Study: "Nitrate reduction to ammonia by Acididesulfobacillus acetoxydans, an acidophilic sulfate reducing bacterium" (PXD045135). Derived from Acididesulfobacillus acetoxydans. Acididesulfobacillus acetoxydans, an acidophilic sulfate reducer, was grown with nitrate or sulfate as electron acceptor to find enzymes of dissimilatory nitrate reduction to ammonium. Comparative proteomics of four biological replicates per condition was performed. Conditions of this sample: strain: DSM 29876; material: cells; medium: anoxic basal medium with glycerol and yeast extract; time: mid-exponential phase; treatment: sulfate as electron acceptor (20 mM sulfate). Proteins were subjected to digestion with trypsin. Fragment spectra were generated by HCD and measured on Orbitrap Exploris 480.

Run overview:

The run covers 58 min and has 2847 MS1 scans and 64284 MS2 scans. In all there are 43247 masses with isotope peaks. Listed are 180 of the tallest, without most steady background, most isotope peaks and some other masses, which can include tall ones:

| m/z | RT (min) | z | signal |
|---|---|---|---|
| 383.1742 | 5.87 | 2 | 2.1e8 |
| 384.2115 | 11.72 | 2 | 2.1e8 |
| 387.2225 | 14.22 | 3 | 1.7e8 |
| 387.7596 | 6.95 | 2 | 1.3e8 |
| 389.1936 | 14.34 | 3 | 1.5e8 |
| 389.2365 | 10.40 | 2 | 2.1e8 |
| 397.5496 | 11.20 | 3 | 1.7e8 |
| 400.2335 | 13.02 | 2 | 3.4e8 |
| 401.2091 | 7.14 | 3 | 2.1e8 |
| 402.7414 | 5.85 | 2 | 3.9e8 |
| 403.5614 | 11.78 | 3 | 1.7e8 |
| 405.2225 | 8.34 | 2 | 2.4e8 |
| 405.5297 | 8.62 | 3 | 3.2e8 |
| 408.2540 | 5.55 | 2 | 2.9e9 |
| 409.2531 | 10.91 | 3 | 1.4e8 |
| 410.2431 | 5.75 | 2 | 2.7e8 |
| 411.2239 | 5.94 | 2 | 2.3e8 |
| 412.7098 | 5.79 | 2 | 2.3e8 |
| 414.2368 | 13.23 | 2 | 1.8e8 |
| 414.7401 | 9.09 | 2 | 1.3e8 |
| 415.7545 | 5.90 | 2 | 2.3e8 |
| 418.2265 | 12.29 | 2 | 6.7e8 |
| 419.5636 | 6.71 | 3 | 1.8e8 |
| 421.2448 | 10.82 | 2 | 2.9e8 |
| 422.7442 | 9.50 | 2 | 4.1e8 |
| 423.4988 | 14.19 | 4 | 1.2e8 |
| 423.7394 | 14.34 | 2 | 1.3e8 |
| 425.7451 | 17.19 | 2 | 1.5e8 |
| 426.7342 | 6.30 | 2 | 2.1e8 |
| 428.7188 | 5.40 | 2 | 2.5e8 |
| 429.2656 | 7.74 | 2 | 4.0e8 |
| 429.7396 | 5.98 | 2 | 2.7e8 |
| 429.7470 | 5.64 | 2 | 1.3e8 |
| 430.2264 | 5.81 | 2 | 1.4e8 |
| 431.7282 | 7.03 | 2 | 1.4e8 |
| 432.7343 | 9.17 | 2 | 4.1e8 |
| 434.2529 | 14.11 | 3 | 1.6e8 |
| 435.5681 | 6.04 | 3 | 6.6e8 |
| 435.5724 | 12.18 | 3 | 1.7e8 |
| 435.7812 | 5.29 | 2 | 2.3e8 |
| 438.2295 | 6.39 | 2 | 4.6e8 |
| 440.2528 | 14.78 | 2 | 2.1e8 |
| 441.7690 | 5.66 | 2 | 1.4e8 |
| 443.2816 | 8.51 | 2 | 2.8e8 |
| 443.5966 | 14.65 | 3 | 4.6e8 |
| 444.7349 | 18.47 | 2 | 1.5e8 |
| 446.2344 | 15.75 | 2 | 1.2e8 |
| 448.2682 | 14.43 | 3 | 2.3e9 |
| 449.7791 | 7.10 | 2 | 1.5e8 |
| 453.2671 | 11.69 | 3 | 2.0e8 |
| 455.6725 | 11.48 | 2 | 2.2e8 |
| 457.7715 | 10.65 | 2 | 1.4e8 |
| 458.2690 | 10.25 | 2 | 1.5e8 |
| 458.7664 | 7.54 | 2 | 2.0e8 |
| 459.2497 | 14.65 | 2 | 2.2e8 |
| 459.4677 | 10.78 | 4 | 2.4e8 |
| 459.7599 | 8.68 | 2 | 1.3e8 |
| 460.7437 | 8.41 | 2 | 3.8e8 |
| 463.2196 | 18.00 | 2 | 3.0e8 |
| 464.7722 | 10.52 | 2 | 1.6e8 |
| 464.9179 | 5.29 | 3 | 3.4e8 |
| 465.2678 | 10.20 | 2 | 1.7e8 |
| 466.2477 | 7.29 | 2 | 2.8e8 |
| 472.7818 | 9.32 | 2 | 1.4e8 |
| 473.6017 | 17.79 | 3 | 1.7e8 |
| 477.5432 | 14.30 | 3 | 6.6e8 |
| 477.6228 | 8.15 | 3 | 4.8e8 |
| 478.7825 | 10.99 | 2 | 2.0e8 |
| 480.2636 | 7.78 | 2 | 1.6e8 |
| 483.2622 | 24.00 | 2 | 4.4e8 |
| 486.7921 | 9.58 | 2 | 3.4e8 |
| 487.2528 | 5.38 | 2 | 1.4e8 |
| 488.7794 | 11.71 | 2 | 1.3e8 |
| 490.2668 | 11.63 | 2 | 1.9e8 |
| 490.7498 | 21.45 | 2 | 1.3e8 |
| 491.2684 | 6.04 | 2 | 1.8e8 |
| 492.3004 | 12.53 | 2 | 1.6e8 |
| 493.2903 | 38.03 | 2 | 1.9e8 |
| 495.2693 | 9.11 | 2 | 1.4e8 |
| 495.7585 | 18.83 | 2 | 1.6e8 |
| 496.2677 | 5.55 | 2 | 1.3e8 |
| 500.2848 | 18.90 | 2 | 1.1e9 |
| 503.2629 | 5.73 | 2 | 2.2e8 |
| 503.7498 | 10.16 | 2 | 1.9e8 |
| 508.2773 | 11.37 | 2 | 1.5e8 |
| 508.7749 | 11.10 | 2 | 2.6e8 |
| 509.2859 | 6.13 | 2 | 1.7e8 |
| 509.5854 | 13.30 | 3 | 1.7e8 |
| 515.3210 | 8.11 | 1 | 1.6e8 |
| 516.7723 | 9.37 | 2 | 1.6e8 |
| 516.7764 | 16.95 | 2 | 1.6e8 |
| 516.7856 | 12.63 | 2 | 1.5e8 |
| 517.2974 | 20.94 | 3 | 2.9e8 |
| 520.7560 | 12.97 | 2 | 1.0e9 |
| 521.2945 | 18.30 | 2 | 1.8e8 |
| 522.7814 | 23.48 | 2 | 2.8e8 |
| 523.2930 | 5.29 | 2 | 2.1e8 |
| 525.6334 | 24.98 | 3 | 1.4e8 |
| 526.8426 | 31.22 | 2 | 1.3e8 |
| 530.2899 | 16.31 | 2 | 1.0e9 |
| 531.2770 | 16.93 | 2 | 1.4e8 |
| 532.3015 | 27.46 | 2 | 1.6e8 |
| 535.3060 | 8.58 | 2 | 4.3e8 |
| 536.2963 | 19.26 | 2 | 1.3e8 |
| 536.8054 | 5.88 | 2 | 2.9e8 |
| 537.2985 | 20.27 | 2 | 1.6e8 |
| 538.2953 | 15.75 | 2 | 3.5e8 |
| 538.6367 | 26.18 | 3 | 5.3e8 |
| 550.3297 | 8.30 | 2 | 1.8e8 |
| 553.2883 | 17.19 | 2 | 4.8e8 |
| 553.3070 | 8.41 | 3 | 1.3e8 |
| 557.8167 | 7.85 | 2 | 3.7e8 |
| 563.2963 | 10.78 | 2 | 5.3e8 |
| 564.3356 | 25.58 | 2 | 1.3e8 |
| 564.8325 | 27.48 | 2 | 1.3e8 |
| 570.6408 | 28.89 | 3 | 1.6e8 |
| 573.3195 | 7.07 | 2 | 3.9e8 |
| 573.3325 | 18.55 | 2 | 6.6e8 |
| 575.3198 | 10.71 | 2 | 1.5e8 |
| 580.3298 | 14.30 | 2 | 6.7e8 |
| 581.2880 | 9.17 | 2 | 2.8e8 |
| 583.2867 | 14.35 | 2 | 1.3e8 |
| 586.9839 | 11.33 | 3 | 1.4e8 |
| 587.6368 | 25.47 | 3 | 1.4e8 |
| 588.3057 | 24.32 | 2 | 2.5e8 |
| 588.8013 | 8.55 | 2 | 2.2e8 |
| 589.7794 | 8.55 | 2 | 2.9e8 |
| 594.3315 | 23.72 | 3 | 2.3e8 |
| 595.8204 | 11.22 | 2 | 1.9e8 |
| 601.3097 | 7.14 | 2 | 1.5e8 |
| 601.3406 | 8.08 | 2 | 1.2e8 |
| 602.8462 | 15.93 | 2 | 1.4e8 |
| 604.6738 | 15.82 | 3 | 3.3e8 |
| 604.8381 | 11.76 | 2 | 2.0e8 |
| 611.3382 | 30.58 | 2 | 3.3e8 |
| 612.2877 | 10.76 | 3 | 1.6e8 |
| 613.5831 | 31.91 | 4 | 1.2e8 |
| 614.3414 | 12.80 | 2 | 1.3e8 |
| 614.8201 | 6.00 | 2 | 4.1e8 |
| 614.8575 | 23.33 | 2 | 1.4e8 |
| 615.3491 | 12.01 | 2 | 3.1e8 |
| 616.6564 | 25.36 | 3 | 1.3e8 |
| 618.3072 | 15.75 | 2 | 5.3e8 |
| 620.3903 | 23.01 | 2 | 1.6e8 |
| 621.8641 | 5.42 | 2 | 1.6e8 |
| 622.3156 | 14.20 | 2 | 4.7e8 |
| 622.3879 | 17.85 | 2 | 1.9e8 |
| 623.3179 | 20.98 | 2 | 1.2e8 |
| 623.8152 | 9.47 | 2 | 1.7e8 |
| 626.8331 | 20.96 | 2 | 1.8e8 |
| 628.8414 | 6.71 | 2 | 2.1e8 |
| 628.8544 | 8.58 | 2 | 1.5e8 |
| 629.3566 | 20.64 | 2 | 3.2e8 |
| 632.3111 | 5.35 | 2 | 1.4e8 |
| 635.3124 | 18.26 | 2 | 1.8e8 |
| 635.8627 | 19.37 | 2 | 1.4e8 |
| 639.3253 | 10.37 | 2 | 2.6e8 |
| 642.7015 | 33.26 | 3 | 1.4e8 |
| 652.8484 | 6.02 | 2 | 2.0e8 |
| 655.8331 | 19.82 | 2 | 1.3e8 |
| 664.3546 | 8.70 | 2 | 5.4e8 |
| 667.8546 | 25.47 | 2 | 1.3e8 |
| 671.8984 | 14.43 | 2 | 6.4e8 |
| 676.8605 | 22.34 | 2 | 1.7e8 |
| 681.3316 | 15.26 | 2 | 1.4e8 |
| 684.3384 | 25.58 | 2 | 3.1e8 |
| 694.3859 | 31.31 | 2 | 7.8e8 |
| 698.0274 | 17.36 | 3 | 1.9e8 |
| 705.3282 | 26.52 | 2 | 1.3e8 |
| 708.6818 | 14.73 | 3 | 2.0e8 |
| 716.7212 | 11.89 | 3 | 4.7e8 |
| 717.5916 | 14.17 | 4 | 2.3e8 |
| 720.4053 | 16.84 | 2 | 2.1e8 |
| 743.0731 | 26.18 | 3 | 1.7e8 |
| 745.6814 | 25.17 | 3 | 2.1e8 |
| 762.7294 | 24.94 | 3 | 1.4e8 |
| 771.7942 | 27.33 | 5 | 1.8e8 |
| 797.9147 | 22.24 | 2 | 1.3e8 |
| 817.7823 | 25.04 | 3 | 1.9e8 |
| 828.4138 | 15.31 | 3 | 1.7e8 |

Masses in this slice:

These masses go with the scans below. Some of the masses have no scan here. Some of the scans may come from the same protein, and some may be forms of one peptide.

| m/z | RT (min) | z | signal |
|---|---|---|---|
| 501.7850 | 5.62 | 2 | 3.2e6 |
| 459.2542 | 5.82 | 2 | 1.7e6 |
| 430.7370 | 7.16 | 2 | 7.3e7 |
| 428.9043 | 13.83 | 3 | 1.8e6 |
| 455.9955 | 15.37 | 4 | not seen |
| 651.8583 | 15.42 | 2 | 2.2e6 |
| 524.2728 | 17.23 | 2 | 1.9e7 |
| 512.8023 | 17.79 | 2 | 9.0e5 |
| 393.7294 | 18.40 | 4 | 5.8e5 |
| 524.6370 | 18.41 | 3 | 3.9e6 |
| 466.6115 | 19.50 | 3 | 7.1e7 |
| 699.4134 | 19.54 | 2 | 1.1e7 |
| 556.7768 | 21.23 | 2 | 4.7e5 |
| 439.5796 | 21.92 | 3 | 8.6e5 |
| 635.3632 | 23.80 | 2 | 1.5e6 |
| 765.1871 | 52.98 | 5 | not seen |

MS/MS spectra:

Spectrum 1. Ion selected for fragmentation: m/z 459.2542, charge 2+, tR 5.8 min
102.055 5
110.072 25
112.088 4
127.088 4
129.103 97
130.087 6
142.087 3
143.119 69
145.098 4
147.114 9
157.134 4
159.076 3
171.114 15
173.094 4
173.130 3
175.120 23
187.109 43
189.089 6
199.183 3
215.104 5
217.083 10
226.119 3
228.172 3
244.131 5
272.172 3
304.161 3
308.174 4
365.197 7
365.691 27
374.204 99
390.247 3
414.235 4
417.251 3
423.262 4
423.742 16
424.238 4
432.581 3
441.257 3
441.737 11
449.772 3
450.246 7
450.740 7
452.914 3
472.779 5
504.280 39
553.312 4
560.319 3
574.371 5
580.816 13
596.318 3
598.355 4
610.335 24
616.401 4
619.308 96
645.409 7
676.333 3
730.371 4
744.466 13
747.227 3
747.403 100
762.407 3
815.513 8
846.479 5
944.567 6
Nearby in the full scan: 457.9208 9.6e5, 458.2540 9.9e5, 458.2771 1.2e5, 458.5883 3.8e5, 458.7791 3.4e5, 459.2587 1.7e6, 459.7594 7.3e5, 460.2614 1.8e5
ID: GIHGYSKR
Assignment confidence: good, 95%
Close rivals: n/a
Source protein: Flavin reductase like domain protein (DEACI_2466, A0A8S0XXJ5)
Fragment assignments:
102.055 5 unknown
110.072 25 H immonium
112.088 4 R-NH3 immonium
127.088 4 unknown
129.103 97 unknown
130.087 6 unknown
142.087 3 unknown
143.119 69 a2
145.098 4 unknown
147.114 9 unknown
157.134 4 unknown
159.076 3 unknown
171.114 15 b2
173.094 4 unknown
173.130 3 unknown
175.120 23 y1
187.109 43 unknown
189.089 6 unknown
199.183 3 unknown
215.104 5 unknown
217.083 10 unknown
226.119 3 unknown
228.172 3 unknown
244.131 5 unknown
272.172 3 unknown
304.161 3 unknown
308.174 4 b3
365.197 7 b4
365.691 27 y6-NH3²⁺
374.204 99 y6²⁺
390.247 3 y3
414.235 4 unknown
417.251 3 unknown
423.262 4 unknown
423.742 16 unknown
424.238 4 unknown
432.581 3 unknown
441.257 3 unknown
441.737 11 unknown
449.772 3 unknown
450.246 7 prec-H2O²⁺
450.740 7 prec-NH3²⁺
452.914 3 unknown
472.779 5 unknown
504.280 39 unknown
553.312 4 y4
560.319 3 unknown
574.371 5 unknown
580.816 13 unknown
596.318 3 unknown
598.355 4 unknown
610.335 24 y5
616.401 4 unknown
619.308 96 unknown
645.409 7 unknown
676.333 3 unknown
730.371 4 y6-NH3
744.466 13 unknown
747.227 3 unknown
747.403 100 y6
762.407 3 unknown
815.513 8 unknown
846.479 5 unknown
944.567 6 unknown

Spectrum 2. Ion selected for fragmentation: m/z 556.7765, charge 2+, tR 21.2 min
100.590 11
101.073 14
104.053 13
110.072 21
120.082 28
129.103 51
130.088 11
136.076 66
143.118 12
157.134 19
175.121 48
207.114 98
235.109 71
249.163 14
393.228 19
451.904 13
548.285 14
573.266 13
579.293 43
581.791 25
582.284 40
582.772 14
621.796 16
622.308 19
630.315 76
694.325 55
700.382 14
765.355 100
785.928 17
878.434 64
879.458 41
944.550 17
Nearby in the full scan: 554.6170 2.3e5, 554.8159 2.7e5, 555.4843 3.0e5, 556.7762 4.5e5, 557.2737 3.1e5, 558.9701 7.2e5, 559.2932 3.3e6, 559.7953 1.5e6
ID: AYLADGEAFR
Assignment confidence: firm, 99%
Close rivals: n/a
Source protein: Aldolase-type TIM barrel (DEACI_0159, A0A8S0W9T1)
Fragment assignments:
100.590 11 unknown
101.073 14 unknown
104.053 13 unknown
110.072 21 unknown
120.082 28 F immonium
129.103 51 unknown
130.088 11 unknown
136.076 66 Y immonium
143.118 12 unknown
157.134 19 unknown
175.121 48 y1
207.114 98 a2
235.109 71 b2
249.163 14 unknown
393.228 19 y3
451.904 13 unknown
548.285 14 unknown
573.266 13 b6-H2O
579.293 43 y5
581.791 25 unknown
582.284 40 unknown
582.772 14 unknown
621.796 16 unknown
622.308 19 unknown
630.315 76 unknown
694.325 55 y6
700.382 14 unknown
765.355 100 y7
785.928 17 unknown
878.434 64 y8
879.458 41 unknown
944.550 17 unknown

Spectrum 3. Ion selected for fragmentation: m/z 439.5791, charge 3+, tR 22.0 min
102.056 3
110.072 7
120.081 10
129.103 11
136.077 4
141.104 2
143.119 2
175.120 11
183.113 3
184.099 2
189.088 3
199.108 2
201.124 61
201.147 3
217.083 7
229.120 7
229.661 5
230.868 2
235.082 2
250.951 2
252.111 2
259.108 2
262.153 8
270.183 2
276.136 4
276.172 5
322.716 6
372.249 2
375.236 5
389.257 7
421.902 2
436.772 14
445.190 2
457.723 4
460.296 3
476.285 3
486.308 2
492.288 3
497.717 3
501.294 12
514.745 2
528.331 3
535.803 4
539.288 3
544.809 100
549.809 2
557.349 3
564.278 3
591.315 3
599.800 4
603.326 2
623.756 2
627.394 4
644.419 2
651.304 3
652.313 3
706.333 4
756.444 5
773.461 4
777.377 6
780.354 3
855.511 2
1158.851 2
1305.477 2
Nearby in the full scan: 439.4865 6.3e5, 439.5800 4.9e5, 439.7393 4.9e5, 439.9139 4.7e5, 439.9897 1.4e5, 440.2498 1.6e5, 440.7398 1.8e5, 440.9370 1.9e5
ID: DLSEVEVTRLR
Assignment confidence: firm, 99%
Close rivals: n/a
Source protein: Small ribosomal subunit protein uS13 (rpsM, A0A8S0Y203)
Fragment assignments:
102.056 3 E immonium
110.072 7 unknown
120.081 10 unknown
129.103 11 unknown
136.077 4 unknown
141.104 2 unknown
143.119 2 unknown
175.120 11 y1
183.113 3 unknown
184.099 2 unknown
189.088 3 internal-SE-CO
199.108 2 unknown
201.124 61 a2
201.147 3 unknown
217.083 7 internal-SE
229.120 7 b2
229.661 5 unknown
230.868 2 unknown
235.082 2 unknown
250.951 2 unknown
252.111 2 unknown
259.108 2 unknown
262.153 8 unknown
270.183 2 unknown
276.136 4 unknown
276.172 5 unknown
322.716 6 y5²⁺
372.249 2 unknown
375.236 5 unknown
389.257 7 unknown
421.902 2 unknown
436.772 14 y7²⁺
445.190 2 b4
457.723 4 unknown
460.296 3 unknown
476.285 3 unknown
486.308 2 unknown
492.288 3 y8-H2O²⁺
497.717 3 unknown
501.294 12 y8²⁺
514.745 2 unknown
528.331 3 y4-NH3
535.803 4 y9-H2O²⁺
539.288 3 unknown
544.809 100 y9²⁺
549.809 2 unknown
557.349 3 unknown
564.278 3 unknown
591.315 3 unknown
599.800 4 unknown
603.326 2 unknown
623.756 2 unknown
627.394 4 y5-NH3
644.419 2 y5
651.304 3 unknown
652.313 3 unknown
706.333 4 unknown
756.444 5 y6-NH3
773.461 4 y6
777.377 6 unknown
780.354 3 unknown
855.511 2 y7-NH3
1158.851 2 unknown
1305.477 2 unknown
Likely also present: FKLPAAVNHADDTLSR (4+, m/z 439.49): 262.15 y2, 276.17 b2, 375.24 y3, 389.26 b3, 476.29 y4, 486.31 b4, 557.35 b5, 591.32 y5, 777.38 y7

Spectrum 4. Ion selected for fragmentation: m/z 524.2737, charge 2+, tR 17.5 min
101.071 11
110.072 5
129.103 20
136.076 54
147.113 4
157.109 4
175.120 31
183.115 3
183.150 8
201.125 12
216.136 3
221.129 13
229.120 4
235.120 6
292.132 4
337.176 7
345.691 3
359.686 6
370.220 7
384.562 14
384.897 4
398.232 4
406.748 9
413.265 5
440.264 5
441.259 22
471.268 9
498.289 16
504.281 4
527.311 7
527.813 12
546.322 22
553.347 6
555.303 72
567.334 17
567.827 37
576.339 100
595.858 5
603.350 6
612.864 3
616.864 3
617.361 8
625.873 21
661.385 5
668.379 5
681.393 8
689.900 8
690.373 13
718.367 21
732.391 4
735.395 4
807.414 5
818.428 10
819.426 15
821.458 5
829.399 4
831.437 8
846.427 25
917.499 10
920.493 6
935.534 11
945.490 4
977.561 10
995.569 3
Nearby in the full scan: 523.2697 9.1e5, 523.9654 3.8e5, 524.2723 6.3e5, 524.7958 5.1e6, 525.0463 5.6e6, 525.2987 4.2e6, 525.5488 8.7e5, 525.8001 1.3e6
Relative to scan 3, this peptide measures about 269.18 Da lighter. Shared peaks include that scan's b2 and y1. Shifted by that mass: scan 3's y6 to 504.28 (y4 here).
ID: DLSEVEVTR
Assignment confidence: good, 90%
Close rivals: n/a
Source protein: Small ribosomal subunit protein uS13 (rpsM, A0A8S0Y203)
Fragment assignments:
101.071 11 unknown
110.072 5 unknown
129.103 20 unknown
136.076 54 unknown
147.113 4 unknown
157.109 4 y1-H2O
175.120 31 y1
183.115 3 unknown
183.150 8 unknown
201.125 12 a2
216.136 3 unknown
221.129 13 unknown
229.120 4 b2
235.120 6 unknown
292.132 4 unknown
337.176 7 unknown
345.691 3 unknown
359.686 6 unknown
370.220 7 unknown
384.562 14 unknown
384.897 4 unknown
398.232 4 unknown
406.748 9 unknown
413.265 5 unknown
440.264 5 unknown
441.259 22 unknown
471.268 9 unknown
498.289 16 unknown
504.281 4 y4
527.311 7 unknown
527.813 12 unknown
546.322 22 unknown
553.347 6 unknown
555.303 72 unknown
567.334 17 unknown
567.827 37 unknown
576.339 100 unknown
595.858 5 unknown
603.350 6 y5
612.864 3 unknown
616.864 3 unknown
617.361 8 unknown
625.873 21 unknown
661.385 5 unknown
668.379 5 unknown
681.393 8 unknown
689.900 8 unknown
690.373 13 unknown
718.367 21 unknown
732.391 4 y6
735.395 4 unknown
807.414 5 unknown
818.428 10 unknown
819.426 15 y7
821.458 5 unknown
829.399 4 unknown
831.437 8 unknown
846.427 25 unknown
917.499 10 unknown
920.493 6 unknown
935.534 11 unknown
945.490 4 unknown
977.561 10 unknown
995.569 3 unknown
Likely also present: RVGGANYQVPIEVRPERR (4+, m/z 524.80): 370.22 b4, 441.26 b5, 555.30 b6, 718.37 b7, 846.43 b8, 945.49 b9

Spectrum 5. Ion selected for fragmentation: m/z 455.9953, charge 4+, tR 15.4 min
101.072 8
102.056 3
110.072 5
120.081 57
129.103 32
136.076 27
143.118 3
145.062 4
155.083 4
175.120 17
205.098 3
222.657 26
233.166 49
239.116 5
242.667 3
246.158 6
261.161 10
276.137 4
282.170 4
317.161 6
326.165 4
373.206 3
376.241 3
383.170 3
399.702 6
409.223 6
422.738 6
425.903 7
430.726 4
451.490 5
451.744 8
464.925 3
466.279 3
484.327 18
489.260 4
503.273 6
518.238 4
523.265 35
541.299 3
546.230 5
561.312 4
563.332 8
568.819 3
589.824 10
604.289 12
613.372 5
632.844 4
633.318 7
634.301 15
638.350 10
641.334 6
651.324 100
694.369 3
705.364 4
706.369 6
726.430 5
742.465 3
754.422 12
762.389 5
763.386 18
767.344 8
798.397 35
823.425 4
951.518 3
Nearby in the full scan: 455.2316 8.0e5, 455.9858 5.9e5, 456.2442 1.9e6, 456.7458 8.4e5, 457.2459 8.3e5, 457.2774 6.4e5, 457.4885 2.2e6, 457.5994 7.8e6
ID: EAIDKEYKVEGDLRR
Assignment confidence: firm, 99%
Close rivals: n/a
Source protein: Small ribosomal subunit protein uS13 (rpsM, A0A8S0Y203)
Fragment assignments:
101.072 8 unknown
102.056 3 a1
110.072 5 unknown
120.081 57 unknown
129.103 32 unknown
136.076 27 Y immonium
143.118 3 unknown
145.062 4 unknown
155.083 4 unknown
175.120 17 y1
205.098 3 unknown
222.657 26 y3²⁺
233.166 49 unknown
239.116 5 unknown
242.667 3 unknown
246.158 6 unknown
261.161 10 unknown
276.137 4 unknown
282.170 4 unknown
317.161 6 unknown
326.165 4 unknown
373.206 3 y6²⁺
376.241 3 unknown
383.170 3 unknown
399.702 6 unknown
409.223 6 unknown
422.738 6 y7²⁺
425.903 7 unknown
430.726 4 unknown
451.490 5 prec-H2O⁴⁺
451.744 8 prec-NH3⁴⁺
464.925 3 y11³⁺
466.279 3 unknown
484.327 18 unknown
489.260 4 b8²⁺
503.273 6 y12³⁺
518.238 4 unknown
523.265 35 unknown
541.299 3 unknown
546.230 5 unknown
561.312 4 unknown
563.332 8 unknown
568.819 3 unknown
589.824 10 unknown
604.289 12 unknown
613.372 5 unknown
632.844 4 y10²⁺
633.318 7 unknown
634.301 15 unknown
638.350 10 unknown
641.334 6 unknown
651.324 100 unknown
694.369 3 unknown
705.364 4 unknown
706.369 6 unknown
726.430 5 unknown
742.465 3 unknown
754.422 12 unknown
762.389 5 unknown
763.386 18 unknown
767.344 8 unknown
798.397 35 unknown
823.425 4 unknown
951.518 3 unknown
Likely also present: THSGYPGGLKEMPYKR (4+, m/z 455.99): 239.12 b2, 383.17 b4, 466.28 y3, 563.33 y4, 823.43 y6, 951.52 y7

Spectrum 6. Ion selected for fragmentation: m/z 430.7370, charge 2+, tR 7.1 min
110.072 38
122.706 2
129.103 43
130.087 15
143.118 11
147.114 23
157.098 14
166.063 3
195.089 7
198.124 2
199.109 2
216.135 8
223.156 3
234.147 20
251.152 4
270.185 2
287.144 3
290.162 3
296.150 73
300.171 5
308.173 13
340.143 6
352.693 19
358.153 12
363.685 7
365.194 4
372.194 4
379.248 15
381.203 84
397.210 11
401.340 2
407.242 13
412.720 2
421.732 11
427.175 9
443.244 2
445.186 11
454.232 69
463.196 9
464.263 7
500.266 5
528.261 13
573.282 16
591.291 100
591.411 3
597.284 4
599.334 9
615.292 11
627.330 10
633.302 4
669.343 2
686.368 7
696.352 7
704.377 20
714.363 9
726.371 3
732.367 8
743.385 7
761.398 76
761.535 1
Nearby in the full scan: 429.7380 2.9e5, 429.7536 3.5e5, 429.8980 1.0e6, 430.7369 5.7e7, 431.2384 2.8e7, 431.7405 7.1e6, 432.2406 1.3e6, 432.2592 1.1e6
ID: VGIHGYSK
Assignment confidence: firm, 99%
Close rivals: n/a
Source protein: Flavin reductase like domain protein (DEACI_2466, A0A8S0XXJ5)
Fragment assignments:
110.072 38 H immonium
122.706 2 unknown
129.103 43 a2
130.087 15 y1-NH3
143.118 11 unknown
147.114 23 y1
157.098 14 b2
166.063 3 unknown
195.089 7 internal-HG
198.124 2 unknown
199.109 2 unknown
216.135 8 y2-H2O
223.156 3 internal-IH-CO
234.147 20 y2
251.152 4 internal-IH
270.185 2 b3
287.144 3 y5-H2O²⁺
290.162 3 unknown
296.150 73 y5²⁺
300.171 5 unknown
308.173 13 internal-GIH
340.143 6 unknown
352.693 19 y6²⁺
358.153 12 internal-HGY
363.685 7 unknown
365.194 4 internal-GIHG
372.194 4 y7-H2O²⁺
379.248 15 a4
381.203 84 y7²⁺
397.210 11 y3
401.340 2 unknown
407.242 13 b4
412.720 2 unknown
421.732 11 prec-H2O²⁺
427.175 9 unknown
443.244 2 unknown
445.186 11 internal-HGYS
454.232 69 y4
463.196 9 unknown
464.263 7 b5
500.266 5 unknown
528.261 13 unknown
573.282 16 y5-H2O
591.291 100 y5
591.411 3 unknown
597.284 4 unknown
599.334 9 a6
615.292 11 unknown
627.330 10 b6
633.302 4 unknown
669.343 2 unknown
686.368 7 y6-H2O
696.352 7 b7-H2O
704.377 20 y6
714.363 9 b7
726.371 3 unknown
732.367 8 unknown
743.385 7 y7-H2O
761.398 76 y7
761.535 1 unknown

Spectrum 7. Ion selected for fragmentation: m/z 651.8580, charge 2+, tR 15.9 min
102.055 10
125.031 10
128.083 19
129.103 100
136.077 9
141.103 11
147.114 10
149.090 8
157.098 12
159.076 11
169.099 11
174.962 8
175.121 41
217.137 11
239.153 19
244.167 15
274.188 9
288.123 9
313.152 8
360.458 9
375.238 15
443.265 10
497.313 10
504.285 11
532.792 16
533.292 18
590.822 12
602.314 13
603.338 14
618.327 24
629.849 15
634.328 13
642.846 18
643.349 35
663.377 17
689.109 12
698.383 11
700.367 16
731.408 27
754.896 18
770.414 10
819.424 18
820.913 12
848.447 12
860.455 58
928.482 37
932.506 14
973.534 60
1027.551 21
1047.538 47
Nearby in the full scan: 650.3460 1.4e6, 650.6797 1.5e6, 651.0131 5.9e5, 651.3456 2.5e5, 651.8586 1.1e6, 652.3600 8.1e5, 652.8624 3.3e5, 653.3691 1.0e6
Against scan 4, this peptide measures about 255.17 Da heavier. Recurring here: scan 4's y1, y4 and y7.
ID: VRDLSEVEVTR
Assignment confidence: firm, 99%
Close rivals: n/a
Source protein: Small ribosomal subunit protein uS13 (rpsM, A0A8S0Y203)
Fragment assignments:
102.055 10 E immonium
125.031 10 unknown
128.083 19 unknown
129.103 100 unknown
136.077 9 unknown
141.103 11 unknown
147.114 10 unknown
149.090 8 unknown
157.098 12 unknown
159.076 11 unknown
169.099 11 unknown
174.962 8 unknown
175.121 41 y1
217.137 11 unknown
239.153 19 b2-NH3
244.167 15 unknown
274.188 9 unknown
288.123 9 unknown
313.152 8 unknown
360.458 9 unknown
375.238 15 y3
443.265 10 unknown
497.313 10 unknown
504.285 11 y4
532.792 16 unknown
533.292 18 unknown
590.822 12 unknown
602.314 13 y10²⁺
603.338 14 unknown
618.327 24 unknown
629.849 15 unknown
634.328 13 unknown
642.846 18 prec-H2O²⁺
643.349 35 prec-NH3²⁺
663.377 17 unknown
689.109 12 unknown
698.383 11 unknown
700.367 16 b6
731.408 27 unknown
754.896 18 unknown
770.414 10 unknown
819.424 18 y7
820.913 12 unknown
848.447 12 unknown
860.455 58 unknown
928.482 37 b8
932.506 14 y8
973.534 60 unknown
1027.551 21 b9
1047.538 47 y9
Likely also present: NSKIEISELNR (2+, m/z 651.86): 443.27 b4, 618.33 y5, 731.41 y6, 860.46 y7, 973.53 y8

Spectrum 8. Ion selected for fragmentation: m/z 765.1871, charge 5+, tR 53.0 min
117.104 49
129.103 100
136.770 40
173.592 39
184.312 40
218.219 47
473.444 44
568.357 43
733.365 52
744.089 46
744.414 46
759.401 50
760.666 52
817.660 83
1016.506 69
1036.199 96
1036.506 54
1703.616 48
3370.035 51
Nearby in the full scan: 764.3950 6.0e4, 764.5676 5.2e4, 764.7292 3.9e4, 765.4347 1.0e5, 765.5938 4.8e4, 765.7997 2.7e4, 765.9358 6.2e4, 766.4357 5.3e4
ID: unassigned

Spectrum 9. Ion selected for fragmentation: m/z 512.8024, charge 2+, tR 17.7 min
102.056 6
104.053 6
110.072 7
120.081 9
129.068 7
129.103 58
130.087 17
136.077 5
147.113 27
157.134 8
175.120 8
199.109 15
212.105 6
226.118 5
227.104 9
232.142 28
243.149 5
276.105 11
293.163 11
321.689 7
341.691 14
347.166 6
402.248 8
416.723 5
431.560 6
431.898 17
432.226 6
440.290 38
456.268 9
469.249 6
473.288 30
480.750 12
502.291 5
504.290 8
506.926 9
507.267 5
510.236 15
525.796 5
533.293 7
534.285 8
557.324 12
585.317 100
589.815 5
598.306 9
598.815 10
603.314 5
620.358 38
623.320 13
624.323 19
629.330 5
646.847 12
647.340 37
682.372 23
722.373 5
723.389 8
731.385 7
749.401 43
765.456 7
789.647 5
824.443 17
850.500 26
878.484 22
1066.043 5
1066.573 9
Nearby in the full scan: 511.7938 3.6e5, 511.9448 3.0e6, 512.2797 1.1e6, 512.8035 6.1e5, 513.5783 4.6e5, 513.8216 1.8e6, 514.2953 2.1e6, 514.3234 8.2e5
ID: RLWEPPVK
Assignment confidence: good, 85%
Close rivals: n/a
Source protein: Aldolase-type TIM barrel (DEACI_0159, A0A8S0W9T1)
Fragment assignments:
102.056 6 E immonium
104.053 6 unknown
110.072 7 unknown
120.081 9 unknown
129.068 7 unknown
129.103 58 y1-H2O
130.087 17 y1-NH3
136.077 5 unknown
147.113 27 y1
157.134 8 unknown
175.120 8 unknown
199.109 15 unknown
212.105 6 unknown
226.118 5 unknown
227.104 9 unknown
232.142 28 unknown
243.149 5 unknown
276.105 11 unknown
293.163 11 b4²⁺
321.689 7 unknown
341.691 14 b5²⁺
347.166 6 unknown
402.248 8 unknown
416.723 5 unknown
431.560 6 unknown
431.898 17 unknown
432.226 6 unknown
440.290 38 y4
456.268 9 b3
469.249 6 unknown
473.288 30 unknown
480.750 12 unknown
502.291 5 unknown
504.290 8 prec-NH3²⁺
506.926 9 unknown
507.267 5 unknown
510.236 15 internal-WEPP
525.796 5 unknown
533.293 7 unknown
534.285 8 unknown
557.324 12 a4
585.317 100 b4
589.815 5 unknown
598.306 9 unknown
598.815 10 unknown
603.314 5 unknown
620.358 38 unknown
623.320 13 unknown
624.323 19 unknown
629.330 5 unknown
646.847 12 unknown
647.340 37 unknown
682.372 23 b5
722.373 5 unknown
723.389 8 unknown
731.385 7 unknown
749.401 43 unknown
765.456 7 unknown
789.647 5 unknown
824.443 17 unknown
850.500 26 y7-H2O
878.484 22 b7
1066.043 5 unknown
1066.573 9 unknown
Likely also present: AGM[Oxidation]EFANRL (2+, m/z 512.75): 129.07 b2, 276.11 b3, 402.25 y3, 473.29 y4, 620.36 y5, 749.40 y6

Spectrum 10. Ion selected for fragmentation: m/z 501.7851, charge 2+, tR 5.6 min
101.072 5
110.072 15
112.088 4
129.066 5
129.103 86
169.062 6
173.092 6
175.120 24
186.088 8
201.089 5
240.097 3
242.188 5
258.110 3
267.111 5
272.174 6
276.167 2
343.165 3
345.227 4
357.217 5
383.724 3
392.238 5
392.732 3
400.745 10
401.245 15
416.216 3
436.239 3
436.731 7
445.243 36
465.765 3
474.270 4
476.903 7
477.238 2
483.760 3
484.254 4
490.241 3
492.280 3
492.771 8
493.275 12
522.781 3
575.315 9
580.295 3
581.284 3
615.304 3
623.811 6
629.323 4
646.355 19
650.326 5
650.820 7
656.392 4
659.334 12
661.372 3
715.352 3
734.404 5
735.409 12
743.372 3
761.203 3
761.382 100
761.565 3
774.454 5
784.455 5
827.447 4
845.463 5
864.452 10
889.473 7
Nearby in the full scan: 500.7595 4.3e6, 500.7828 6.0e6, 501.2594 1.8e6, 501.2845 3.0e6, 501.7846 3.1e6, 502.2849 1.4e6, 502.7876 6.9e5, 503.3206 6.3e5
ID: IKDATEAVR
Assignment confidence: firm, 99%
Close rivals: n/a
Source protein: 4-hydroxybutyrate coenzyme A transferase (DEACI_0208, A0A8S0WDV2)
Fragment assignments:
101.072 5 unknown
110.072 15 unknown
112.088 4 R-NH3 immonium
129.066 5 unknown
129.103 86 unknown
169.062 6 unknown
173.092 6 internal-AT
175.120 24 y1
186.088 8 unknown
201.089 5 internal-EA
240.097 3 unknown
242.188 5 b2
258.110 3 unknown
267.111 5 unknown
272.174 6 unknown
276.167 2 unknown
343.165 3 unknown
345.227 4 y3
357.217 5 b3
383.724 3 unknown
392.238 5 unknown
392.732 3 unknown
400.745 10 unknown
401.245 15 unknown
416.216 3 internal-KDAT
436.239 3 y8-H2O²⁺
436.731 7 y8-NH3²⁺
445.243 36 y8²⁺
465.765 3 unknown
474.270 4 y4
476.903 7 unknown
477.238 2 unknown
483.760 3 unknown
484.254 4 unknown
490.241 3 unknown
492.280 3 unknown
492.771 8 unknown
493.275 12 prec-NH3²⁺
522.781 3 unknown
575.315 9 y5
580.295 3 unknown
581.284 3 unknown
615.304 3 unknown
623.811 6 unknown
629.323 4 y6-NH3
646.355 19 y6
650.326 5 unknown
650.820 7 unknown
656.392 4 unknown
659.334 12 unknown
661.372 3 unknown
715.352 3 unknown
734.404 5 unknown
735.409 12 unknown
743.372 3 y7-H2O
761.203 3 unknown
761.382 100 y7
761.565 3 unknown
774.454 5 unknown
784.455 5 unknown
827.447 4 unknown
845.463 5 unknown
864.452 10 unknown
889.473 7 y8

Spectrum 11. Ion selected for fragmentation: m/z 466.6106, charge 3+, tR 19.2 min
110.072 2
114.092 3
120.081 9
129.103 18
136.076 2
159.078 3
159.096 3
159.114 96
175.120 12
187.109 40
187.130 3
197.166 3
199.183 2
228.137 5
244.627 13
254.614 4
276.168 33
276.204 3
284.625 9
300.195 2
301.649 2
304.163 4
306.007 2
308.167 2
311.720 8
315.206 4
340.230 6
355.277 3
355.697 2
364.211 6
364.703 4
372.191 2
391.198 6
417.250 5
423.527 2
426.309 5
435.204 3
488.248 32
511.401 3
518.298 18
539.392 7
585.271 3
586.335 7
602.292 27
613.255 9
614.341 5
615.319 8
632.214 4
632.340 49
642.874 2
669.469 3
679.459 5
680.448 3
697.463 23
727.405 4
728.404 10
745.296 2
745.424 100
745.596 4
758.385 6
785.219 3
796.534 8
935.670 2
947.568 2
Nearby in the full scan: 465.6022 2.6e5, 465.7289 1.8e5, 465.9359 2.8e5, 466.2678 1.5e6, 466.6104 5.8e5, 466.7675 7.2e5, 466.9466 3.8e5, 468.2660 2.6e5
ID: KILALTGVNPDTR
Assignment confidence: firm, 99%
Close rivals: n/a
Source protein: Small ribosomal subunit protein uS13 (rpsM, A0A8S0Y203)
Fragment assignments:
110.072 2 unknown
114.092 3 unknown
120.081 9 unknown
129.103 18 unknown
136.076 2 unknown
159.078 3 unknown
159.096 3 unknown
159.114 96 unknown
175.120 12 y1
187.109 40 unknown
187.130 3 unknown
197.166 3 unknown
199.183 2 unknown
228.137 5 unknown
244.627 13 y4²⁺
254.614 4 unknown
276.168 33 y2
276.204 3 unknown
284.625 9 unknown
300.195 2 unknown
301.649 2 y5²⁺
304.163 4 unknown
306.007 2 unknown
308.167 2 unknown
311.720 8 b6-H2O²⁺
315.206 4 unknown
340.230 6 b7-H2O²⁺
355.277 3 b3
355.697 2 unknown
364.211 6 unknown
364.703 4 unknown
372.191 2 internal-TGVN
391.198 6 y3
417.250 5 unknown
423.527 2 unknown
426.309 5 b4
435.204 3 unknown
488.248 32 y4
511.401 3 a5
518.298 18 unknown
539.392 7 b5
585.271 3 y5-NH3
586.335 7 unknown
602.292 27 y5
613.255 9 unknown
614.341 5 unknown
615.319 8 unknown
632.214 4 unknown
632.340 49 unknown
642.874 2 unknown
669.469 3 a7
679.459 5 b7-H2O
680.448 3 unknown
697.463 23 b7
727.405 4 unknown
728.404 10 unknown
745.296 2 unknown
745.424 100 unknown
745.596 4 unknown
758.385 6 y7
785.219 3 unknown
796.534 8 b8
935.670 2 unknown
947.568 2 unknown
Likely also present: SVLNTLER (2+, m/z 466.27): 187.11 b2, 300.20 b3, 304.16 y2, 417.25 y3, 518.30 y4, 632.34 y5, 745.42 y6

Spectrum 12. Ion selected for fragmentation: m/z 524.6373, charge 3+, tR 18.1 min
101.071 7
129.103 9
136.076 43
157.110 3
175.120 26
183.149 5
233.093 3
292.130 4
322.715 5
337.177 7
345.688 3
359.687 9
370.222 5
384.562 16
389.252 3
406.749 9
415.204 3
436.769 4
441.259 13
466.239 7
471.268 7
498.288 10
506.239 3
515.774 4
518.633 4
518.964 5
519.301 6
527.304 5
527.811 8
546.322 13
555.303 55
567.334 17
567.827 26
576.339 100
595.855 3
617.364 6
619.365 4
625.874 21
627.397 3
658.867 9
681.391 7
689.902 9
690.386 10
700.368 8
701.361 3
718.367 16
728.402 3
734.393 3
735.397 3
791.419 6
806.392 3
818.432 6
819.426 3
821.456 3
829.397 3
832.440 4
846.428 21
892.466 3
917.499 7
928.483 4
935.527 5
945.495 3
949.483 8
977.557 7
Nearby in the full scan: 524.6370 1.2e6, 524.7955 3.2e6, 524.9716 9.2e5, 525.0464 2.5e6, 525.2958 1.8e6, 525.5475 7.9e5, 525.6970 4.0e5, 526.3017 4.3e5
Compared with scan 3, this peptide measures about 255.17 Da heavier. The peaks in common include scan 3's y1, y5²⁺ and y7²⁺. Shifted by that mass: that scan's b4 to 700.37 (b6 here).
ID: VRDLSEVEVTRLR
Assignment confidence: good, 90%
Close rivals: n/a
Source protein: Small ribosomal subunit protein uS13 (rpsM, A0A8S0Y203)
Fragment assignments:
101.071 7 unknown
129.103 9 unknown
136.076 43 unknown
157.110 3 y1-H2O
175.120 26 y1
183.149 5 unknown
233.093 3 unknown
292.130 4 unknown
322.715 5 y5²⁺
337.177 7 unknown
345.688 3 unknown
359.687 9 unknown
370.222 5 unknown
384.562 16 unknown
389.252 3 unknown
406.749 9 unknown
415.204 3 unknown
436.769 4 y7²⁺
441.259 13 unknown
466.239 7 unknown
471.268 7 unknown
498.288 10 unknown
506.239 3 unknown
515.774 4 unknown
518.633 4 prec-H2O³⁺
518.964 5 prec-NH3³⁺
519.301 6 prec-NH3³⁺+i
527.304 5 unknown
527.811 8 unknown
546.322 13 unknown
555.303 55 unknown
567.334 17 unknown
567.827 26 unknown
576.339 100 unknown
595.855 3 unknown
617.364 6 unknown
619.365 4 unknown
625.874 21 unknown
627.397 3 y5-NH3
658.867 9 y11²⁺
681.391 7 unknown
689.902 9 unknown
690.386 10 b12-H2O²⁺
700.368 8 b6
701.361 3 unknown
718.367 16 unknown
728.402 3 y12-NH3²⁺
734.393 3 unknown
735.397 3 unknown
791.419 6 unknown
806.392 3 unknown
818.432 6 unknown
819.426 3 unknown
821.456 3 unknown
829.397 3 unknown
832.440 4 unknown
846.428 21 unknown
892.466 3 unknown
917.499 7 unknown
928.483 4 b8
935.527 5 unknown
945.495 3 unknown
949.483 8 unknown
977.557 7 unknown
Likely also present: RVGGANYQVPIEVRPERR (4+, m/z 524.80): 370.22 b4, 441.26 b5, 555.30 b6, 718.37 b7, 846.43 b8, 945.50 b9

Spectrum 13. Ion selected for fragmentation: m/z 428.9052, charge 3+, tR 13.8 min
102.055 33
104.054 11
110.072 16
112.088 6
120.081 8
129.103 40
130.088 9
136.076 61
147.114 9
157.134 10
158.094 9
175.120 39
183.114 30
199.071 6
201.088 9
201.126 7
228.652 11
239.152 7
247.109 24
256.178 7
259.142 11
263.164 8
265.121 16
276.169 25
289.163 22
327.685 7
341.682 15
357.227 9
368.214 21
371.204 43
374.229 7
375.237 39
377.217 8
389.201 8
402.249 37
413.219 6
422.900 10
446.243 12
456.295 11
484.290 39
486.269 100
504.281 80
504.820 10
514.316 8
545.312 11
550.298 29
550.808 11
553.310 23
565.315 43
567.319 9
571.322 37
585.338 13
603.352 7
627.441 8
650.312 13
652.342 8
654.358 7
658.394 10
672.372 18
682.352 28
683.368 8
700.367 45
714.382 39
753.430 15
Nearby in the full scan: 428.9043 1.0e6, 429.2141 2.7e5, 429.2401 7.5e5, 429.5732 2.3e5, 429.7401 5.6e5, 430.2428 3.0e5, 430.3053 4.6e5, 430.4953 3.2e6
ID: VRDLSEVE[Dehydrated]VTR
Assignment confidence: tentative, 45%
Close rivals: VRDLSE[Dehydrated]VEVTR [tentative, 40%]
Source protein: Small ribosomal subunit protein uS13 (rpsM, A0A8S0Y203), if the peptide is right
Fragment assignments (first sequence):
102.055 33 E immonium
104.054 11 unknown
110.072 16 unknown
112.088 6 R-NH3 immonium
120.081 8 unknown
129.103 40 unknown
130.088 9 unknown
136.076 61 unknown
147.114 9 unknown
157.134 10 unknown
158.094 9 y1-NH3
175.120 39 y1
183.114 30 internal-LS-H2O
199.071 6 unknown
201.088 9 unknown
201.126 7 internal-LS
228.652 11 unknown
239.152 7 b2-NH3
247.109 24 unknown
256.178 7 b2
259.142 11 y2-NH3
263.164 8 unknown
265.121 16 unknown
276.169 25 y2
289.163 22 unknown
327.685 7 unknown
341.682 15 b6-H2O²⁺
357.227 9 y3-H2O
368.214 21 unknown
371.204 43 b3
374.229 7 unknown
375.237 39 y3
377.217 8 unknown
389.201 8 unknown
402.249 37 unknown
413.219 6 unknown
422.900 10 prec-H2O³⁺
446.243 12 unknown
456.295 11 a4
484.290 39 b4
486.269 100 y4
504.281 80 unknown
504.820 10 unknown
514.316 8 unknown
545.312 11 unknown
550.298 29 unknown
550.808 11 unknown
553.310 23 b5-H2O
565.315 43 unknown
567.319 9 unknown
571.322 37 b5
585.338 13 y5
603.352 7 unknown
627.441 8 unknown
650.312 13 unknown
652.342 8 unknown
654.358 7 unknown
658.394 10 unknown
672.372 18 a6
682.352 28 b6-H2O
683.368 8 unknown
700.367 45 b6
714.382 39 y6
753.430 15 unknown

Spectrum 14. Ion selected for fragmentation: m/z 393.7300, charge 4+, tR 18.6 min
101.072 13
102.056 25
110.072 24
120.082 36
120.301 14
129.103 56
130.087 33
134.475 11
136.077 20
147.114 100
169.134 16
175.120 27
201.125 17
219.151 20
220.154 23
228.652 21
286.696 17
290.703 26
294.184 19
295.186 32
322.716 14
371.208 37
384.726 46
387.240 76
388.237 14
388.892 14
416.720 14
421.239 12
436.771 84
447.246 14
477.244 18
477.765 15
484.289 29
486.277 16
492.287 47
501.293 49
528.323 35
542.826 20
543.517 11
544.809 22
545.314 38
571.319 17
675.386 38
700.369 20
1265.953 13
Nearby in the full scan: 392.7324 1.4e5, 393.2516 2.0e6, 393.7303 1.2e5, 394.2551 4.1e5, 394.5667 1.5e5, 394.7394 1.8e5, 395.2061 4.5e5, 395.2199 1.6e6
Same neutral mass as scan 12, at another charge and at about the same time. Recurring here: that scan's b6, y1, y5²⁺ and y7²⁺.
ID: VRDLSEVEVTRLR
Assignment confidence: firm, 99%
Close rivals: n/a
Source protein: Small ribosomal subunit protein uS13 (rpsM, A0A8S0Y203)
Fragment assignments:
101.072 13 unknown
102.056 25 E immonium
110.072 24 unknown
120.082 36 b2-NH3²⁺
120.301 14 unknown
129.103 56 unknown
130.087 33 unknown
134.475 11 unknown
136.077 20 unknown
147.114 100 unknown
169.134 16 unknown
175.120 27 y1
201.125 17 unknown
219.151 20 unknown
220.154 23 unknown
228.652 21 unknown
286.696 17 unknown
290.703 26 unknown
294.184 19 unknown
295.186 32 unknown
322.716 14 y5²⁺
371.208 37 b3
384.726 46 unknown
387.240 76 y6²⁺
388.237 14 unknown
388.892 14 unknown
416.720 14 unknown
421.239 12 unknown
436.771 84 y7²⁺
447.246 14 unknown
477.244 18 unknown
477.765 15 unknown
484.289 29 b4
486.277 16 unknown
492.287 47 y8-H2O²⁺
501.293 49 y8²⁺
528.323 35 y4-NH3
542.826 20 unknown
543.517 11 unknown
544.809 22 y9²⁺
545.314 38 unknown
571.319 17 b5
675.386 38 unknown
700.369 20 b6
1265.953 13 unknown

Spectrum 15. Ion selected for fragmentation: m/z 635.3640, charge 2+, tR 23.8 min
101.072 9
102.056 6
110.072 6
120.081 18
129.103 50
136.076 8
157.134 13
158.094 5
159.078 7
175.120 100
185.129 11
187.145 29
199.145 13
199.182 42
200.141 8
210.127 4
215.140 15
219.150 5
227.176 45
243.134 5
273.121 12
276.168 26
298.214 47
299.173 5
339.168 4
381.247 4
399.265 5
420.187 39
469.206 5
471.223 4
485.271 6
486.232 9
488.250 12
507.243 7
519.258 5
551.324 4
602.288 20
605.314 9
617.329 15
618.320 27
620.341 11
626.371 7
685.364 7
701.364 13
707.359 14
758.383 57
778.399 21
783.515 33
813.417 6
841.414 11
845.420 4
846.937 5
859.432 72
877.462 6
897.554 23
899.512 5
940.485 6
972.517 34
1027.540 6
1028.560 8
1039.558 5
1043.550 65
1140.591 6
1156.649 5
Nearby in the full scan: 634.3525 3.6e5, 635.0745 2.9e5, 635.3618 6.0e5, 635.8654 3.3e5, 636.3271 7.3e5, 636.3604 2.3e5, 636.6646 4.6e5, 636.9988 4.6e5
Relative to scan 11, this peptide measures about 128.10 Da lighter. The peaks in common include scan 11's y1, y2, y4, y5 and y7. Moved by the same mass: scan 11's b3 to 227.18 (b2 here), b4 to 298.21 (b3 here).
ID: ILALTGVNPDTR
Assignment confidence: firm, 99%
Close rivals: n/a
Source protein: Small ribosomal subunit protein uS13 (rpsM, A0A8S0Y203)
Fragment assignments:
101.072 9 unknown
102.056 6 unknown
110.072 6 unknown
120.081 18 unknown
129.103 50 unknown
136.076 8 unknown
157.134 13 internal-LA-CO
158.094 5 y1-NH3
159.078 7 internal-TG
175.120 100 y1
185.129 11 internal-LA
187.145 29 unknown
199.145 13 unknown
199.182 42 a2
200.141 8 unknown
210.127 4 unknown
215.140 15 unknown
219.150 5 unknown
227.176 45 b2
243.134 5 unknown
273.121 12 unknown
276.168 26 y2
298.214 47 b3
299.173 5 unknown
339.168 4 unknown
381.247 4 unknown
399.265 5 internal-LALT
420.187 39 unknown
469.206 5 unknown
471.223 4 y4-NH3
485.271 6 unknown
486.232 9 unknown
488.250 12 y4
507.243 7 unknown
519.258 5 unknown
551.324 4 unknown
602.288 20 y5
605.314 9 unknown
617.329 15 unknown
618.320 27 unknown
620.341 11 unknown
626.371 7 unknown
685.364 7 unknown
701.364 13 y6
707.359 14 unknown
758.383 57 y7
778.399 21 unknown
783.515 33 unknown
813.417 6 unknown
841.414 11 y8-H2O
845.420 4 unknown
846.937 5 unknown
859.432 72 y8
877.462 6 unknown
897.554 23 unknown
899.512 5 unknown
940.485 6 unknown
972.517 34 y9
1027.540 6 unknown
1028.560 8 unknown
1039.558 5 unknown
1043.550 65 y10
1140.591 6 unknown
1156.649 5 y11
Likely also present: TIEGKDAIAQVASISASDK (3+, m/z 635.34): 215.14 b2, 507.24 y5, 707.36 y7, 778.40 y8, 877.46 y9, 1027.54 b10

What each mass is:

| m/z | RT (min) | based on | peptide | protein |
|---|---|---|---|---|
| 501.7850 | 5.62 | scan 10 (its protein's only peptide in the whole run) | IKDATEAVR | 4-hydroxybutyrate coenzyme A transferase (A0A8S0WDV2) (rests on one peptide) |
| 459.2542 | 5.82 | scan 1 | GIHGYSKR | Flavin reductase like domain protein (A0A8S0XXJ5) |
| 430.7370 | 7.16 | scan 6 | VGIHGYSK | Flavin reductase like domain protein (A0A8S0XXJ5) |
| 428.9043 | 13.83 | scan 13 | VRDLSEVE[Dehydrated]VTR (only a guess) | rpsM, if the peptide is right |
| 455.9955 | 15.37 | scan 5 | EAIDKEYKVEGDLRR | rpsM |
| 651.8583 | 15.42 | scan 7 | VRDLSEVEVTR | rpsM |
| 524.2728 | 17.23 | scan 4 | DLSEVEVTR | rpsM |
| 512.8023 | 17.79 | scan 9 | RLWEPPVK | Aldolase-type TIM barrel (A0A8S0W9T1) |
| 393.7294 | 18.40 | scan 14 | VRDLSEVEVTRLR | rpsM |
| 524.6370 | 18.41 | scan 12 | VRDLSEVEVTRLR | rpsM |
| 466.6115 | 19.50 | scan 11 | KILALTGVNPDTR | rpsM |
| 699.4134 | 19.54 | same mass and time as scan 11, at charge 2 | KILALTGVNPDTR | rpsM |
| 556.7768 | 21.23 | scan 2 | AYLADGEAFR | Aldolase-type TIM barrel (A0A8S0W9T1) |
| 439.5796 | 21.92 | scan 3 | DLSEVEVTRLR | rpsM |
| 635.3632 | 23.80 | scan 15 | ILALTGVNPDTR | rpsM |
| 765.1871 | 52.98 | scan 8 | no label | - |

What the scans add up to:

- Scans 1 and 6: 2 peptides of Flavin reductase like domain protein (DEACI_2466, A0A8S0XXJ5). These scans cover residues 176-184 of its 187 residues.
- Scans 2 and 9: 2 peptides of Aldolase-type TIM barrel (DEACI_0159, A0A8S0W9T1). These scans cover residues 308-317 and 355-362 of its 370 residues.
- Scans 3, 4, 5, 7, 11, 12, 14 and 15: 7 peptides of Small ribosomal subunit protein uS13 (rpsM, A0A8S0Y203). These scans cover residues 24-64 of its 115 residues. Scan 13 may belong here too.